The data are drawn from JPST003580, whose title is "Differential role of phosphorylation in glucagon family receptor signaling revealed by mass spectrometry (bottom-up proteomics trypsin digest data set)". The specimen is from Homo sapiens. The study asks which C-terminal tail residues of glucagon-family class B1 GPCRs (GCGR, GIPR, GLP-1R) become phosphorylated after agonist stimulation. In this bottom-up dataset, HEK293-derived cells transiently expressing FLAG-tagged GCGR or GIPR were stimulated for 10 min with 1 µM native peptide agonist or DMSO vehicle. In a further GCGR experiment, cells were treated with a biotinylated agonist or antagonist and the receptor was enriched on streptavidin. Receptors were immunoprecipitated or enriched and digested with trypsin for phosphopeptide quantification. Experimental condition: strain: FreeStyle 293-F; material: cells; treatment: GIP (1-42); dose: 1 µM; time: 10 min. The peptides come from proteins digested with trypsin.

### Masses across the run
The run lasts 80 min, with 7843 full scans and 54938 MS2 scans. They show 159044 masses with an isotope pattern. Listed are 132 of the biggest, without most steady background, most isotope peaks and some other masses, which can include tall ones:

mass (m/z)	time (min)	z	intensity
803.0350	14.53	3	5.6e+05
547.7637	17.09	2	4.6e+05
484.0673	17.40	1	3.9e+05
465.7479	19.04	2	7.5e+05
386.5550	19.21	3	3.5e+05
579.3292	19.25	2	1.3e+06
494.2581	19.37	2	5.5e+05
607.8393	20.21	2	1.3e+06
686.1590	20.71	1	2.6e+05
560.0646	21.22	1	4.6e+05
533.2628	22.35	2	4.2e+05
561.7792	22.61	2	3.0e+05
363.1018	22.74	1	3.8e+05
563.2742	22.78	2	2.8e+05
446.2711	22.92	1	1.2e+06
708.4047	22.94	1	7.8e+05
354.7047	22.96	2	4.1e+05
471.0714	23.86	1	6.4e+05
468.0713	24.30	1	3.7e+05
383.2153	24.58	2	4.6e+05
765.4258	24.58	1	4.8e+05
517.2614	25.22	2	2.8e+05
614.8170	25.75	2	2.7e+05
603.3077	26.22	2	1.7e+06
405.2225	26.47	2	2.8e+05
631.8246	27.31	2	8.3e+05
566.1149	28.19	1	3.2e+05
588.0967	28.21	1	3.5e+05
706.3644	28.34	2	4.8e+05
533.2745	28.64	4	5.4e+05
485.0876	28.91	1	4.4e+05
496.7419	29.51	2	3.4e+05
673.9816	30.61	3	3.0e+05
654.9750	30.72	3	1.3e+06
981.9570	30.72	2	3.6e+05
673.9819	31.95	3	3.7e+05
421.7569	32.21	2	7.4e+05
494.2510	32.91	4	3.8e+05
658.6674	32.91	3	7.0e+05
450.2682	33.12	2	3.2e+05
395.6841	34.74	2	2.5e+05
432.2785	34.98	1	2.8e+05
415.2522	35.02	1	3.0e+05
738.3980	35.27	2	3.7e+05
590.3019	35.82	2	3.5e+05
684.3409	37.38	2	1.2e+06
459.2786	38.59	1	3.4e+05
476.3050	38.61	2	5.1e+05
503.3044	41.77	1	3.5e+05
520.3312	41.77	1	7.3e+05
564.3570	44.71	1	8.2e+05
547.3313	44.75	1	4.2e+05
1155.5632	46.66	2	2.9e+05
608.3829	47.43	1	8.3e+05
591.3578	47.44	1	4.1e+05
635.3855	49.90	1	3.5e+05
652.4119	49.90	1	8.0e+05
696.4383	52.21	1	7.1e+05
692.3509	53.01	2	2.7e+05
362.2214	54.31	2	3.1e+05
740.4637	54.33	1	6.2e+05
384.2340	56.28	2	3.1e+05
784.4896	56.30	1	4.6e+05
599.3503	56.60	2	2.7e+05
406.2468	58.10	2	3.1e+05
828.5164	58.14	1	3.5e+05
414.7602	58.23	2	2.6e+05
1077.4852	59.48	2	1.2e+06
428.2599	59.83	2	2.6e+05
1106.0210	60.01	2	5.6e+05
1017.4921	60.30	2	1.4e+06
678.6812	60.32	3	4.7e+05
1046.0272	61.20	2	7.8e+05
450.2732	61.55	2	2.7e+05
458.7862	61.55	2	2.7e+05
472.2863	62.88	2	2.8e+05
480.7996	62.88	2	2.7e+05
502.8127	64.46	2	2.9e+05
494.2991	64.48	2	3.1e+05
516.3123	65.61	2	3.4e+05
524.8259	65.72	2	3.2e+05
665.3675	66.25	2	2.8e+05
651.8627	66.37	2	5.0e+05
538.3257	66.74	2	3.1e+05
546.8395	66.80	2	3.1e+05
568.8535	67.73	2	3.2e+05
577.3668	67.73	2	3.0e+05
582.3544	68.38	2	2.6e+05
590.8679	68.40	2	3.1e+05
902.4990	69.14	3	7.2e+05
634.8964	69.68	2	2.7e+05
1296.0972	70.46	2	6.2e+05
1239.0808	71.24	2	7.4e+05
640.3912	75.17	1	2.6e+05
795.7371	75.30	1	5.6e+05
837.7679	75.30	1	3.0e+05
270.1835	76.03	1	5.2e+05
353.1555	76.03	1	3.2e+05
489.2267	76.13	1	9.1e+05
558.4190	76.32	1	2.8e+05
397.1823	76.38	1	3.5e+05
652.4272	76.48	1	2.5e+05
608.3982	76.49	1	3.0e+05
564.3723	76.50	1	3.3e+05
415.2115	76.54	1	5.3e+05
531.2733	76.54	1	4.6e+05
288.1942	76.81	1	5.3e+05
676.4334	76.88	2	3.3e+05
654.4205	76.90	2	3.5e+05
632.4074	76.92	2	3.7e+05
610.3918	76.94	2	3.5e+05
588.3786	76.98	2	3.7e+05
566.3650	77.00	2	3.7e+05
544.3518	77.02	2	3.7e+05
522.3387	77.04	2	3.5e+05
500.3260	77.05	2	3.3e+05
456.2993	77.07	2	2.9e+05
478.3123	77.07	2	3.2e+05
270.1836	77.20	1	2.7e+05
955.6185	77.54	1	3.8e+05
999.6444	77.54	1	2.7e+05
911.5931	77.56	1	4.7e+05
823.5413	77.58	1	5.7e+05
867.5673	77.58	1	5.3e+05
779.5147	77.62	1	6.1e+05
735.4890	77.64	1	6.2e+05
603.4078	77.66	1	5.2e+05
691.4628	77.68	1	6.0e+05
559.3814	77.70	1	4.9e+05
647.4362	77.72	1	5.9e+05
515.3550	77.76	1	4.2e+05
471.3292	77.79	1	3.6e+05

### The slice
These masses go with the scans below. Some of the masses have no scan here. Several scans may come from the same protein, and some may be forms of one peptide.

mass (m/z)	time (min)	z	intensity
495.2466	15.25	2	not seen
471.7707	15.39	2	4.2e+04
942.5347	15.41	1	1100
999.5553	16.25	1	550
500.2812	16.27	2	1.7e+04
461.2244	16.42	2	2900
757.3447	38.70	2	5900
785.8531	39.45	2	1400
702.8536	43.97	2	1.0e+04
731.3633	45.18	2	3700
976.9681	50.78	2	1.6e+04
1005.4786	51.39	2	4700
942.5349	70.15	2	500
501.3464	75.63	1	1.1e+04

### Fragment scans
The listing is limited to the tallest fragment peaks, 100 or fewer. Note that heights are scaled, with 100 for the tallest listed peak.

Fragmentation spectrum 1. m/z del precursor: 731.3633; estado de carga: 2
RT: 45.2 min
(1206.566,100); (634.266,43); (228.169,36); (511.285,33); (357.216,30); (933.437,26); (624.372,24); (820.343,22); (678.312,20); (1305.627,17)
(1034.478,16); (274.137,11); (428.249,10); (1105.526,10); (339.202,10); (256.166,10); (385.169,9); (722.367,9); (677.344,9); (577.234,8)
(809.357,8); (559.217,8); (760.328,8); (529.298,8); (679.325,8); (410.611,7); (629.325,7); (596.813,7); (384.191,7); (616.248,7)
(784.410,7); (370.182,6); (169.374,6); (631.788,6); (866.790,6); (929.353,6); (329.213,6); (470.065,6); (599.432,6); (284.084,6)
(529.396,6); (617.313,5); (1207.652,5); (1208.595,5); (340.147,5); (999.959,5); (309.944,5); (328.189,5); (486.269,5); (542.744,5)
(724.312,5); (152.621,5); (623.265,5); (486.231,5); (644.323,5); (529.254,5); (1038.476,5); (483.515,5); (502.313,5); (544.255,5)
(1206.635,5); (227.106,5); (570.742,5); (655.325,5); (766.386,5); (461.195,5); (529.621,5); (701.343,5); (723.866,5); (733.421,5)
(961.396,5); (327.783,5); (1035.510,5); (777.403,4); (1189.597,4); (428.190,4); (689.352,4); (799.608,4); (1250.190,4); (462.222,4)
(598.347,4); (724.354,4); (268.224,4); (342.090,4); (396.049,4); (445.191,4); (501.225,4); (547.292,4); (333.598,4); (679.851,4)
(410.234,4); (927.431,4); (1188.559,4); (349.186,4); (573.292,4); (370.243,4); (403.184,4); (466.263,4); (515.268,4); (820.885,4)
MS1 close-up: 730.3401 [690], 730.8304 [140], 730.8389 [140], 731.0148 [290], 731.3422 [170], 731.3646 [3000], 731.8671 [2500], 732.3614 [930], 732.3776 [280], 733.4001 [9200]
Putative peptide: [Carbamidomethyl]-VVTATLWGEDADK
ID confidence: moderate
Alternatives: n/a
Peak assignments: 228.17 is a2, 256.17 is b2, 274.14 is internal TAT, 329.21 is a3, 339.20 is b3-H2O, 357.22 is b3, 410.23 is b4-H2O, 428.25 is b4, 486.23 is internal LWGE, 511.29 is b5-H2O, 529.30 is b5, 544.26 is y10-H2O^2+, 616.25 is y6-H2O, 624.37 is b6-H2O, 634.27 is y6, 644.32 is y12-H2O^2+, 722.37 is precursor-H2O^2+, 820.34 is y7, 933.44 is y8, 1034.48 is y9, 1105.53 is y10, 1188.56 is y11-H2O, 1206.57 is y11, 1305.63 is y12

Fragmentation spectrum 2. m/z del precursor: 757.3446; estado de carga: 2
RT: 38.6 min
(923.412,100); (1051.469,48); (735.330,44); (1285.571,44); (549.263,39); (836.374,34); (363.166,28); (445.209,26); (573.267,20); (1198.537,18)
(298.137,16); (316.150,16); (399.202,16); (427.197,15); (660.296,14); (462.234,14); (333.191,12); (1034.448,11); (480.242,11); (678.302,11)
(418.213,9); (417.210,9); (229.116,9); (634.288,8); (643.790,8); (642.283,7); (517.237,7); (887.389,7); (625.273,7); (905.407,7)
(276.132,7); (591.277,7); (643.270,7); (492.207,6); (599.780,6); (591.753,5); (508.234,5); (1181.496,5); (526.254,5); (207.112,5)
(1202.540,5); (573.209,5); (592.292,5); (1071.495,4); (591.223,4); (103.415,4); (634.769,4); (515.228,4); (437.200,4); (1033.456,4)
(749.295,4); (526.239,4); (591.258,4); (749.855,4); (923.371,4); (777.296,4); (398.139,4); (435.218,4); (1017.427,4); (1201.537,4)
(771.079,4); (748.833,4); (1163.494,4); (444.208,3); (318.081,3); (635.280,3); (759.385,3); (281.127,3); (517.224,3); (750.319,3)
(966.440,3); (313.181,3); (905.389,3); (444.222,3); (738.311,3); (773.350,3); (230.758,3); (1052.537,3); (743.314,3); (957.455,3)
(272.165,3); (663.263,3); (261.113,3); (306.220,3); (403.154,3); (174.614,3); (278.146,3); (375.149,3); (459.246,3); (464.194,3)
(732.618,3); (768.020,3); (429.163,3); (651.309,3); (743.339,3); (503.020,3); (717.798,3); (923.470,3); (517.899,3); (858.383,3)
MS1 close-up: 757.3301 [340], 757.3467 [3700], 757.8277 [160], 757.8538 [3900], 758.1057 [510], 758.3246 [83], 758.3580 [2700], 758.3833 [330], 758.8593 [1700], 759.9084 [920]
Putative peptide: EVSFQSTGESEWK
ID confidence: very strong
Alternatives: n/a
Peak assignments: 229.12 is b2, 276.13 is internal FQ, 298.14 is b3-H2O, 316.15 is b3, 333.19 is y2, 363.17 is internal SFQ, 375.15 is internal STGE, 444.22 is y3-H2O, 445.21 is b4-H2O, 462.23 is y3, 517.24 is y9-H2O^2+, 526.24 is y9^2+, 549.26 is y4, 573.27 is b5-H2O, 591.26 is y10-NH3^2+, 591.28 is b5, 599.78 is y10^2+, 634.29 is y11-H2O^2+, 634.77 is y11-NH3^2+, 660.30 is b6-H2O, 678.30 is b6, 735.33 is y6, 748.83 is precursor-NH3^2+, 836.37 is b8, 905.41 is y8-H2O, 923.41 is y8, 1033.46 is y9-H2O, 1034.45 is b10-H2O, 1051.47 is y9, 1163.49 is b11-H2O, 1181.50 is b11, 1198.54 is y10, 1285.57 is y11
Looks chimeric with: AQIMNVSWSADHR, charge 2, m/z 757.86; its peaks: 858.38 is y7, 957.46 is y8, 1071.50 is y9, 1202.54 is y10

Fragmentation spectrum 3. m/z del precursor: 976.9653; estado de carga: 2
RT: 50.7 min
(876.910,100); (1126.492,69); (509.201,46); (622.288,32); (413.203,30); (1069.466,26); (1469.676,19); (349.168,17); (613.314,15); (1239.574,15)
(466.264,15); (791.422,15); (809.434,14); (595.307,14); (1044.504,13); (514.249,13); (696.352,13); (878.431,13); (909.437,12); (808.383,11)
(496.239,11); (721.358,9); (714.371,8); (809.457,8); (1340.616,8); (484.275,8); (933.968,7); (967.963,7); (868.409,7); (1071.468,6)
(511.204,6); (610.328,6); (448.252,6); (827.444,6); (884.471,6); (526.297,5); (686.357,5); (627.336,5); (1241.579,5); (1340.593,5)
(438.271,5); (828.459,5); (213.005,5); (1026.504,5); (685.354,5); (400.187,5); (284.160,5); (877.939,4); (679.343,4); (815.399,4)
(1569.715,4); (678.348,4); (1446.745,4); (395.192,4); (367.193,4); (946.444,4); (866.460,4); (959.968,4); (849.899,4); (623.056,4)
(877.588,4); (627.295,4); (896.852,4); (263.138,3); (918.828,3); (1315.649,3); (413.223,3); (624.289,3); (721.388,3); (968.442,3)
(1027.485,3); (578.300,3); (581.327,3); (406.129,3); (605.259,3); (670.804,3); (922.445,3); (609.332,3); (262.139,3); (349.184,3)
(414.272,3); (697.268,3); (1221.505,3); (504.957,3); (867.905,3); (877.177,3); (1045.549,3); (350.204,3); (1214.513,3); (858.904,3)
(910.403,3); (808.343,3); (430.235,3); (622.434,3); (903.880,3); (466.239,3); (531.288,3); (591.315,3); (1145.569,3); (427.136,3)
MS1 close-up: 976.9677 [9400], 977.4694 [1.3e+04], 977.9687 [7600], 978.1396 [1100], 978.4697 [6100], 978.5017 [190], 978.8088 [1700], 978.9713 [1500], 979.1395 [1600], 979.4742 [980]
Putative peptide: SLPSVETLGC[Carbamidomethyl]TSVIC[Carbamidomethyl]SDK
ID confidence: very strong
Alternatives: n/a
Peak assignments: 262.14 is y2, 284.16 is internal PSV, 349.17 is y3, 367.19 is b4-H2O, 413.20 is internal PSVE, 466.26 is b5-H2O, 484.28 is b5, 509.20 is y4, 514.25 is internal PSVET, 595.31 is b6-H2O, 605.26 is y5-NH3, 613.31 is b6, 622.29 is y5, 627.34 is internal PSVETL, 670.80 is y12^2+, 696.35 is b7-H2O, 714.37 is b7, 721.36 is y6, 808.38 is y7, 809.43 is b8-H2O, 827.44 is b8, 866.46 is b9-H2O, 867.91 is y16-H2O^2+, 868.41 is y16-NH3^2+, 876.91 is y16^2+, 884.47 is b9, 909.44 is y8, 967.96 is precursor-H2O^2+, 968.44 is precursor-NH3^2+, 1026.50 is b10-H2O, 1044.50 is b10, 1069.47 is y9, 1126.49 is y10, 1145.57 is b11, 1239.57 is y11, 1340.62 is y12, 1469.68 is y13

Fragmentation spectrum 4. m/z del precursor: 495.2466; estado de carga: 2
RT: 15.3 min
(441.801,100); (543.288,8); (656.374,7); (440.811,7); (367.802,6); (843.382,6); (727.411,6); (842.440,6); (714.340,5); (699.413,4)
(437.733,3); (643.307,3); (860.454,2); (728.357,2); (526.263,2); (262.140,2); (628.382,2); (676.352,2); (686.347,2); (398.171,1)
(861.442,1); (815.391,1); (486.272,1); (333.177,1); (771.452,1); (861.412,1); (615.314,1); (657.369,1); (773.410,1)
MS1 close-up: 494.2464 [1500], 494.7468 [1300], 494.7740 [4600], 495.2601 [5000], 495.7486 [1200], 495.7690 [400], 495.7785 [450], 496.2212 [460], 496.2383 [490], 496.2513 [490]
Putative peptide: EVEREAEK
ID confidence: strong
Alternatives: n/a
Peak assignments: 615.31 is y5-NH3, 643.31 is b5, 686.35 is a6, 714.34 is b6, 815.39 is a7, 842.44 is y7-H2O, 843.38 is b7, 860.45 is y7

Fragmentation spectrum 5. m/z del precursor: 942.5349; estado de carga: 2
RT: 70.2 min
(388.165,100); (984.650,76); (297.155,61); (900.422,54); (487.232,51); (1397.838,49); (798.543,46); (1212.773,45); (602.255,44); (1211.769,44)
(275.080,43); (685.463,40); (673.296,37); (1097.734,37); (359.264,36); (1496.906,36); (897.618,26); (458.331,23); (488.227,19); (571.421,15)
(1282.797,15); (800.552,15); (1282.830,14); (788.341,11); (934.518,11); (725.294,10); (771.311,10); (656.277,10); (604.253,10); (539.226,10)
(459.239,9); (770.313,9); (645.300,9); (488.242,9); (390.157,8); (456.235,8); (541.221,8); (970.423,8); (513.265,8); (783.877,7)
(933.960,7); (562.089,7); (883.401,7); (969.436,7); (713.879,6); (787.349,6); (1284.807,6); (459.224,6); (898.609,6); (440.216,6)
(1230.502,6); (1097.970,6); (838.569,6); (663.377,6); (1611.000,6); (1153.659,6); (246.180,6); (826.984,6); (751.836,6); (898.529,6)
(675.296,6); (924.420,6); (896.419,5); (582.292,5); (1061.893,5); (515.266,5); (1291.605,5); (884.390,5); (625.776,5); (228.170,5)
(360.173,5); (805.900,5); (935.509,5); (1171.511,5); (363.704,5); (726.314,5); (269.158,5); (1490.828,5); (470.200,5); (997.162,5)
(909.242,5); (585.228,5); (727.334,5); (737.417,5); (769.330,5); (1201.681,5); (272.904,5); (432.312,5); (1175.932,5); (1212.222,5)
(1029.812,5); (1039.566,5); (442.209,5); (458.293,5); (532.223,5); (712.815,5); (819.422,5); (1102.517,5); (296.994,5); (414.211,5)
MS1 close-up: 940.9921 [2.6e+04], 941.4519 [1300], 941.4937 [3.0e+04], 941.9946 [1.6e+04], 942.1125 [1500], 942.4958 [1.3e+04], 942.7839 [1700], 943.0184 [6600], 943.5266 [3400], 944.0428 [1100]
Putative peptide: [Carbamidomethyl]-GC[Carbamidomethyl]IVDANLSVLNLVIVK
ID confidence: strong
Alternatives: n/a
Peak assignments: 228.17 is y2-H2O, 246.18 is y2, 275.08 is b2, 359.26 is y3, 360.17 is a3, 388.17 is b3, 458.33 is y4, 459.24 is a4, 487.23 is b4, 571.42 is y5, 602.26 is b5, 645.30 is a6, 673.30 is b6, 685.46 is y6, 769.33 is b7-H2O, 770.31 is b7-NH3, 787.35 is b7, 798.54 is y7, 883.40 is b8-NH3, 897.62 is y8, 900.42 is b8, 969.44 is b9-H2O, 970.42 is b9-NH3, 984.65 is y9, 1097.73 is y10, 1211.77 is y11, 1212.77 is y11 M+1, 1282.80 is y12, 1397.84 is y13, 1496.91 is y14

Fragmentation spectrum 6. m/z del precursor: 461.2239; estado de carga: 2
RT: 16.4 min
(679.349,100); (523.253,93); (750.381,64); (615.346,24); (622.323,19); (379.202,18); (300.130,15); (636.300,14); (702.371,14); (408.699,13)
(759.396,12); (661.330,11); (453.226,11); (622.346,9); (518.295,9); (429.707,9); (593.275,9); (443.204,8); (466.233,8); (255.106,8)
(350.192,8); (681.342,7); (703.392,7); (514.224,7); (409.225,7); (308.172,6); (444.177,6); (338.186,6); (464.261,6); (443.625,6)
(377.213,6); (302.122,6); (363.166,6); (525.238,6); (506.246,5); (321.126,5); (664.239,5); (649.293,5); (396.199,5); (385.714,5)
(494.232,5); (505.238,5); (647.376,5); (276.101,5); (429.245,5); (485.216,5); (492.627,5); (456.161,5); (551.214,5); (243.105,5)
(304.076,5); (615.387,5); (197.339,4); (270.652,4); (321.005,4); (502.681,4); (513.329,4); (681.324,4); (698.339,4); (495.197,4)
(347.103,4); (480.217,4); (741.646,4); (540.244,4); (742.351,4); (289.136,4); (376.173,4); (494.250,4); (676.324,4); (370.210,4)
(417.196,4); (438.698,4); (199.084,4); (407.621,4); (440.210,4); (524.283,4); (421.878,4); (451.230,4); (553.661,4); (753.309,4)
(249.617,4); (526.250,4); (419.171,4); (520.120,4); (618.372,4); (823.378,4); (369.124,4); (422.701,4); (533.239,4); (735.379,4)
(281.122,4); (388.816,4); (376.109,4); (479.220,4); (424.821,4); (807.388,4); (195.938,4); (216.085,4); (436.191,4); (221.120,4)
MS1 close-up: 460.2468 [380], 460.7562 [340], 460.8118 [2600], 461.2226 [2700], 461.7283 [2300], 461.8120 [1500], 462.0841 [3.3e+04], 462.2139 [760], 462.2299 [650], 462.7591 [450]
Putative peptide: [Carbamidomethyl]-GGAGVGSMTK
ID confidence: moderate
Alternatives: n/a
Peak assignments: 243.11 is b3, 276.10 is internal GSM, 300.13 is b4, 379.20 is y3, 466.23 is y4, 505.24 is y5-H2O, 523.25 is y5, 525.24 is b7-H2O, 622.32 is y6, 661.33 is y7-H2O, 679.35 is y7, 750.38 is y8

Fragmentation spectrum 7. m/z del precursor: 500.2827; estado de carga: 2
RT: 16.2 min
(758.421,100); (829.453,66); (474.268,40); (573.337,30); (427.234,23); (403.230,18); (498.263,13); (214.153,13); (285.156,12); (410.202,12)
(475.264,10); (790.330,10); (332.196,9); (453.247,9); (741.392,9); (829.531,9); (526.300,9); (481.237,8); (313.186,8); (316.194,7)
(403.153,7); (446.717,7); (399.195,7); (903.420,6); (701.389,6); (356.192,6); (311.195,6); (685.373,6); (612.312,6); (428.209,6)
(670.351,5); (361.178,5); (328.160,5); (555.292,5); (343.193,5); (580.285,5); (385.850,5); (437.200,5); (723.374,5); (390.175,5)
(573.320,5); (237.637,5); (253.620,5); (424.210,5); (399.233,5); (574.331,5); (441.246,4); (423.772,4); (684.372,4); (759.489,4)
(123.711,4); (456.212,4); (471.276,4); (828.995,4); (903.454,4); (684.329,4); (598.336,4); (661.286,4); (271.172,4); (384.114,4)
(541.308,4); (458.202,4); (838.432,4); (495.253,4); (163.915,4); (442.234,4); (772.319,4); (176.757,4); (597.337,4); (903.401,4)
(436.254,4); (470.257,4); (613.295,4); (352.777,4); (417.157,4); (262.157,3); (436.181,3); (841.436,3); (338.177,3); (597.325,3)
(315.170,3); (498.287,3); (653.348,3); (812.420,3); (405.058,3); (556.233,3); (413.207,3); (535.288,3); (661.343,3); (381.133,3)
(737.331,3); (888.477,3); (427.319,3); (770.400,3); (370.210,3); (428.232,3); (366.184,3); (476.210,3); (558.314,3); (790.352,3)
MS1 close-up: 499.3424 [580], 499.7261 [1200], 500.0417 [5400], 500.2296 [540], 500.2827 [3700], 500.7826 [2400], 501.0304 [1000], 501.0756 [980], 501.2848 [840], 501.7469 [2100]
Putative peptide: [Carbamidomethyl]-IAGQVAAANK
ID confidence: strong
Alternatives: n/a
Peak assignments: 214.15 is a2, 237.64 is y5^2+, 285.16 is internal GQV, 313.19 is internal VAAA, 315.17 is y3-NH3, 328.16 is internal AAAN, 332.20 is y3, 356.19 is internal AGQV, 370.21 is internal QVAA, 399.23 is a4, 403.23 is y4, 410.20 is b4-NH3, 427.23 is b4, 474.27 is y5, 526.30 is b5, 573.34 is y6, 597.34 is b6, 684.37 is y7-NH3, 701.39 is y7, 741.39 is y8-NH3, 758.42 is y8, 812.42 is y9-NH3, 829.45 is y9

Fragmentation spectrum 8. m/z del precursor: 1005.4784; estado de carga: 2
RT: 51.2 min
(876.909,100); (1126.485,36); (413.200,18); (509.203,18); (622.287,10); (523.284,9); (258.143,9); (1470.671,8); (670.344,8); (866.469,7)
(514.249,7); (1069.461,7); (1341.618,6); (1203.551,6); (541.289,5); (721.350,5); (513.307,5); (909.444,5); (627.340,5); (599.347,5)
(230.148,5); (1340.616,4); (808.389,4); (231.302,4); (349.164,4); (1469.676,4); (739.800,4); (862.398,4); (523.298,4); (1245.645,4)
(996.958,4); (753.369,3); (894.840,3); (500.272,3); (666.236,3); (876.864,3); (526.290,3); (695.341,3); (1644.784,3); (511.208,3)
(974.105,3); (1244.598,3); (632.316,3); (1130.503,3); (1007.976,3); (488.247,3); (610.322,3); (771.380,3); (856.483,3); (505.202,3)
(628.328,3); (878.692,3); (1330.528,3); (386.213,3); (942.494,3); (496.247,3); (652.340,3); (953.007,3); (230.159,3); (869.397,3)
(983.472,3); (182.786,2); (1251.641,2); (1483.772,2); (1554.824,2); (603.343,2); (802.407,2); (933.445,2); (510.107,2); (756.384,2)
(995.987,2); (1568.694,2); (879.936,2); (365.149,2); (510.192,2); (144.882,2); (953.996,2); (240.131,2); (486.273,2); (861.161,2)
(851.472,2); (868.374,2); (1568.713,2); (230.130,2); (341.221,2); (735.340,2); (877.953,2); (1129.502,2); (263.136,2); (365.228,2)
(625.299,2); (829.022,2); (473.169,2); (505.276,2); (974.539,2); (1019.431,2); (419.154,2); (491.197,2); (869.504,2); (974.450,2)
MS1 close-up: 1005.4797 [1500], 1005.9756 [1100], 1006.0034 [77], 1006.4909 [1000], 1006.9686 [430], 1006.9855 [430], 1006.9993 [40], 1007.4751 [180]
Compared with scan 3, the neutral mass is about 57.03 Da heavier. The peaks in common include that scan's y6, y7, y8, y9, y10, y12, y13 and y16^2+. Shifted by that mass: scan 3's b5 to 541.29, b6 to 670.34, b7 to 771.38.
Putative peptide: [Carbamidomethyl]-SLPSVETLGC[Carbamidomethyl]TSVIC[Carbamidomethyl]SDK
ID confidence: strong
Alternatives: n/a
Peak assignments: 230.15 is a2, 240.13 is b2-H2O, 258.14 is b2, 413.20 is internal PSVE, 491.20 is y4-H2O, 509.20 is y4, 514.25 is internal PSVET, 523.28 is b5-H2O, 541.29 is b5, 622.29 is y5, 652.34 is b6-H2O, 670.34 is b6, 721.35 is y6, 735.34 is y13^2+, 753.37 is b7-H2O, 771.38 is b7, 808.39 is y7, 866.47 is b8-H2O, 876.91 is y16^2+, 909.44 is y8, 933.45 is y17^2+, 996.96 is precursor-NH3^2+, 1069.46 is y9, 1126.49 is y10, 1340.62 is y12, 1341.62 is y12 M+1, 1469.68 is y13, 1483.77 is b14-H2O, 1568.71 is y14

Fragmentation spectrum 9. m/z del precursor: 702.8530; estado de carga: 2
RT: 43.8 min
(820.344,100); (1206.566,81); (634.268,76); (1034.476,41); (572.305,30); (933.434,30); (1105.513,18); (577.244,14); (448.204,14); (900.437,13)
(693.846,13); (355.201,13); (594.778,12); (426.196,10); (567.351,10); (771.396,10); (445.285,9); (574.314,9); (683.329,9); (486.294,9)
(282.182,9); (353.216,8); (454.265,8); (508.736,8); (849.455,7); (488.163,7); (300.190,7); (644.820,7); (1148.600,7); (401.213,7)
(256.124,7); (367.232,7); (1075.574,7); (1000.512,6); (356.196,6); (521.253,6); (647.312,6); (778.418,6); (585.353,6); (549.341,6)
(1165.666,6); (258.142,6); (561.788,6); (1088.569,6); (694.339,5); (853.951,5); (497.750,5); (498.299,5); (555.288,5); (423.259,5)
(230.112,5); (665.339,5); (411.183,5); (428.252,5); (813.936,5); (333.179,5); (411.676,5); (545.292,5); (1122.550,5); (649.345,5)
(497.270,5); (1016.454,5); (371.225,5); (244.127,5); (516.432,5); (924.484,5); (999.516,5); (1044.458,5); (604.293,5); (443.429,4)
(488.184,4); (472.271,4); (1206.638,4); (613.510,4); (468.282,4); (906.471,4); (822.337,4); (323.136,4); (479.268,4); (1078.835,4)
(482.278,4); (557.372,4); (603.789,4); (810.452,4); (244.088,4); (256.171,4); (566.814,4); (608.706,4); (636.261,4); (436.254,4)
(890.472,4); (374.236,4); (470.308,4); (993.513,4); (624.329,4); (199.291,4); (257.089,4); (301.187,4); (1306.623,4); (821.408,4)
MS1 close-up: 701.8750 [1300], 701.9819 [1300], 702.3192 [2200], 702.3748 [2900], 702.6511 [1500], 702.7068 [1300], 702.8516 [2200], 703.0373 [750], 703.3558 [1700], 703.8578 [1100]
Putative peptide: VVTATLWGEDADK
ID confidence: very strong
Alternatives: n/a
Peak assignments: 244.13 is y2-H2O, 282.18 is b3-H2O, 300.19 is b3, 333.18 is y3, 353.22 is b4-H2O, 371.23 is b4, 448.20 is y4, 454.27 is b5-H2O, 472.27 is b5, 508.74 is y9-H2O^2+, 567.35 is b6-H2O, 577.24 is y5, 585.35 is b6, 594.78 is y11-H2O^2+, 603.79 is y11^2+, 604.29 is y11^2+ M+1, 634.27 is y6, 693.85 is precursor-H2O^2+, 694.34 is precursor-NH3^2+, 810.45 is b8-H2O, 820.34 is y7, 933.43 is y8, 1016.45 is y9-H2O, 1034.48 is y9, 1105.51 is y10, 1206.57 is y11

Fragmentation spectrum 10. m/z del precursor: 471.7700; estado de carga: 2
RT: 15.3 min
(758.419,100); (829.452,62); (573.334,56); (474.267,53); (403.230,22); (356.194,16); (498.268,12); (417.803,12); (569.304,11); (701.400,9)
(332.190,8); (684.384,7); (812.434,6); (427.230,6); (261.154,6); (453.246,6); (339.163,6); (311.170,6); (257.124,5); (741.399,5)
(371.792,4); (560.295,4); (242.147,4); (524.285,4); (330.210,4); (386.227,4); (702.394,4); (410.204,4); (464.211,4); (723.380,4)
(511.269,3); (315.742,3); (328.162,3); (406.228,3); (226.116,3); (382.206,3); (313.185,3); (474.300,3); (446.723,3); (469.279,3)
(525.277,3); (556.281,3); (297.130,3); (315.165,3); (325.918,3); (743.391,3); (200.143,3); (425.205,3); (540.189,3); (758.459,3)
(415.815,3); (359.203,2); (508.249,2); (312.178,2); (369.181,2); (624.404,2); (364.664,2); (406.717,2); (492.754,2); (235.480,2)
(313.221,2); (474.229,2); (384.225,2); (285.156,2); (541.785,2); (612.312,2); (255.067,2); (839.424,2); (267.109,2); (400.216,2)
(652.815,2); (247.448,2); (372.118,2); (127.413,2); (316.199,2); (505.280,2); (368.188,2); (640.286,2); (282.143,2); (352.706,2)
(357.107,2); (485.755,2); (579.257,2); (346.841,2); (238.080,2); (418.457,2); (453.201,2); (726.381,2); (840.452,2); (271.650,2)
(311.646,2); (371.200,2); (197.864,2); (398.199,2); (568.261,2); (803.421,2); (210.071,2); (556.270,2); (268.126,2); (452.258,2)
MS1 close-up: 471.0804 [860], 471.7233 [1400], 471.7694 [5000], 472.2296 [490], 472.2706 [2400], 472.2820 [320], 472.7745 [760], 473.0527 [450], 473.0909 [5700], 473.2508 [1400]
Relative to scan 7, the neutral mass is about 57.03 Da lighter. The peaks in common include that scan's y3, y4, y5, y6, y7, y8 and y9. Moved by the same mass: that scan's b5 to 469.28.
Putative peptide: IAGQVAAANK
ID confidence: very strong
Alternatives: n/a
Peak assignments: 242.15 is b3, 257.12 is internal AGQ, 261.15 is y2, 285.16 is internal GQV, 313.19 is internal VAAA, 315.17 is y3-NH3, 328.16 is internal AAAN, 332.19 is y3, 356.19 is internal AGQV, 371.20 is y8-NH3^2+, 403.23 is y4, 406.72 is y9-NH3^2+, 452.26 is b5-NH3, 469.28 is b5, 474.27 is y5, 573.33 is y6, 701.40 is y7, 741.40 is y8-NH3, 758.42 is y8, 812.43 is y9-NH3, 829.45 is y9

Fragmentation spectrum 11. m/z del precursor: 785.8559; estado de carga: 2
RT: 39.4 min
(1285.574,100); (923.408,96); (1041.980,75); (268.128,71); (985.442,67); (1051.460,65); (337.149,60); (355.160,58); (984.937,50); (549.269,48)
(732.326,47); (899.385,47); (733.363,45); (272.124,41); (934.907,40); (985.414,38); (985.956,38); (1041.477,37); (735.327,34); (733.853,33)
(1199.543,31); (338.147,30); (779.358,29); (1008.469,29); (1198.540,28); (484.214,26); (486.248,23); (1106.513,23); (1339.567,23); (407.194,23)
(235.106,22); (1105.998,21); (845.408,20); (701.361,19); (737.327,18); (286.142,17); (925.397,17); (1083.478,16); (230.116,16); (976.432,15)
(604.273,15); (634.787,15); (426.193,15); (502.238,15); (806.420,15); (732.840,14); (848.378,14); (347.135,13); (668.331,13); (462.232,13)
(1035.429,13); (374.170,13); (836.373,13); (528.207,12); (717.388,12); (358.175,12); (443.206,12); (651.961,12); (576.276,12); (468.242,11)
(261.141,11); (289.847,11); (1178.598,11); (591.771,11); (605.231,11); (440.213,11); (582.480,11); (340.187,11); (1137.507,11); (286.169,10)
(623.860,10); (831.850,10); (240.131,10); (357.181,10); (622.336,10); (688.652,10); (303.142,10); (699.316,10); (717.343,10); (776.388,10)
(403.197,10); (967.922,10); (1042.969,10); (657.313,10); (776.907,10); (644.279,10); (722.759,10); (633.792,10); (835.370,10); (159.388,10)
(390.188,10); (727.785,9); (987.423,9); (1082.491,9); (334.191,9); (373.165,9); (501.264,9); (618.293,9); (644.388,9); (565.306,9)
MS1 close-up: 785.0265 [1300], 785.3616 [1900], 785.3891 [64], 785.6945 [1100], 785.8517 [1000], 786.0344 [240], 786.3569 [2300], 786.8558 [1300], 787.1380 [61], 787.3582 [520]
Putative peptide: [Carbamidomethyl]-EVSFQSTGESEWK
ID confidence: very weak
Alternatives: E[Carbamidomethyl]VSFQSTGESEWK (very weak)
Localization is not certain.
Peak assignments for the leading candidate: 268.13 is b2-H2O, 286.14 is b2, 355.16 is b3-H2O, 373.17 is b3, 462.23 is y3, 502.24 is b4-H2O, 549.27 is y4, 634.79 is y11-NH3^2+, 735.33 is b6, 836.37 is b7, 923.41 is y8, 1051.46 is y9, 1198.54 is y10, 1199.54 is y10 M+1, 1285.57 is y11

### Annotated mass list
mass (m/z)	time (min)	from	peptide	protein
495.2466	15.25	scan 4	EVEREAEK	LRRC59
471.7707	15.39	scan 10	IAGQVAAANK	RPS19
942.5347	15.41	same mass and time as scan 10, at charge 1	IAGQVAAANK	RPS19
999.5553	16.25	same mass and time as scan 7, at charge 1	[Carbamidomethyl]-IAGQVAAANK	RPS19
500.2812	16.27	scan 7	[Carbamidomethyl]-IAGQVAAANK	RPS19
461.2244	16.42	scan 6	[Carbamidomethyl]-GGAGVGSMTK (uncertain)	RPS19, if the peptide is right
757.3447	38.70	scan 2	EVSFQSTGESEWK	C1QBP
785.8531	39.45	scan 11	[Carbamidomethyl]-EVSFQSTGESEWK (only a guess)	C1QBP, if the peptide is right
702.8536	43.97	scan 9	VVTATLWGEDADK	RPA1
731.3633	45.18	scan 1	[Carbamidomethyl]-VVTATLWGEDADK (uncertain)	RPA1, if the peptide is right
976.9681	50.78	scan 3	SLPSVETLGC[Carbamidomethyl]TSVIC[Carbamidomethyl]SDK	ATP2A2 (or a close relative)
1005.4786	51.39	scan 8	[Carbamidomethyl]-SLPSVETLGC[Carbamidomethyl]TSVIC[Carbamidomethyl]SDK	ATP2A2 (or a close relative)
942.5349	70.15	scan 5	[Carbamidomethyl]-GC[Carbamidomethyl]IVDANLSVLNLVIVK	RPS6
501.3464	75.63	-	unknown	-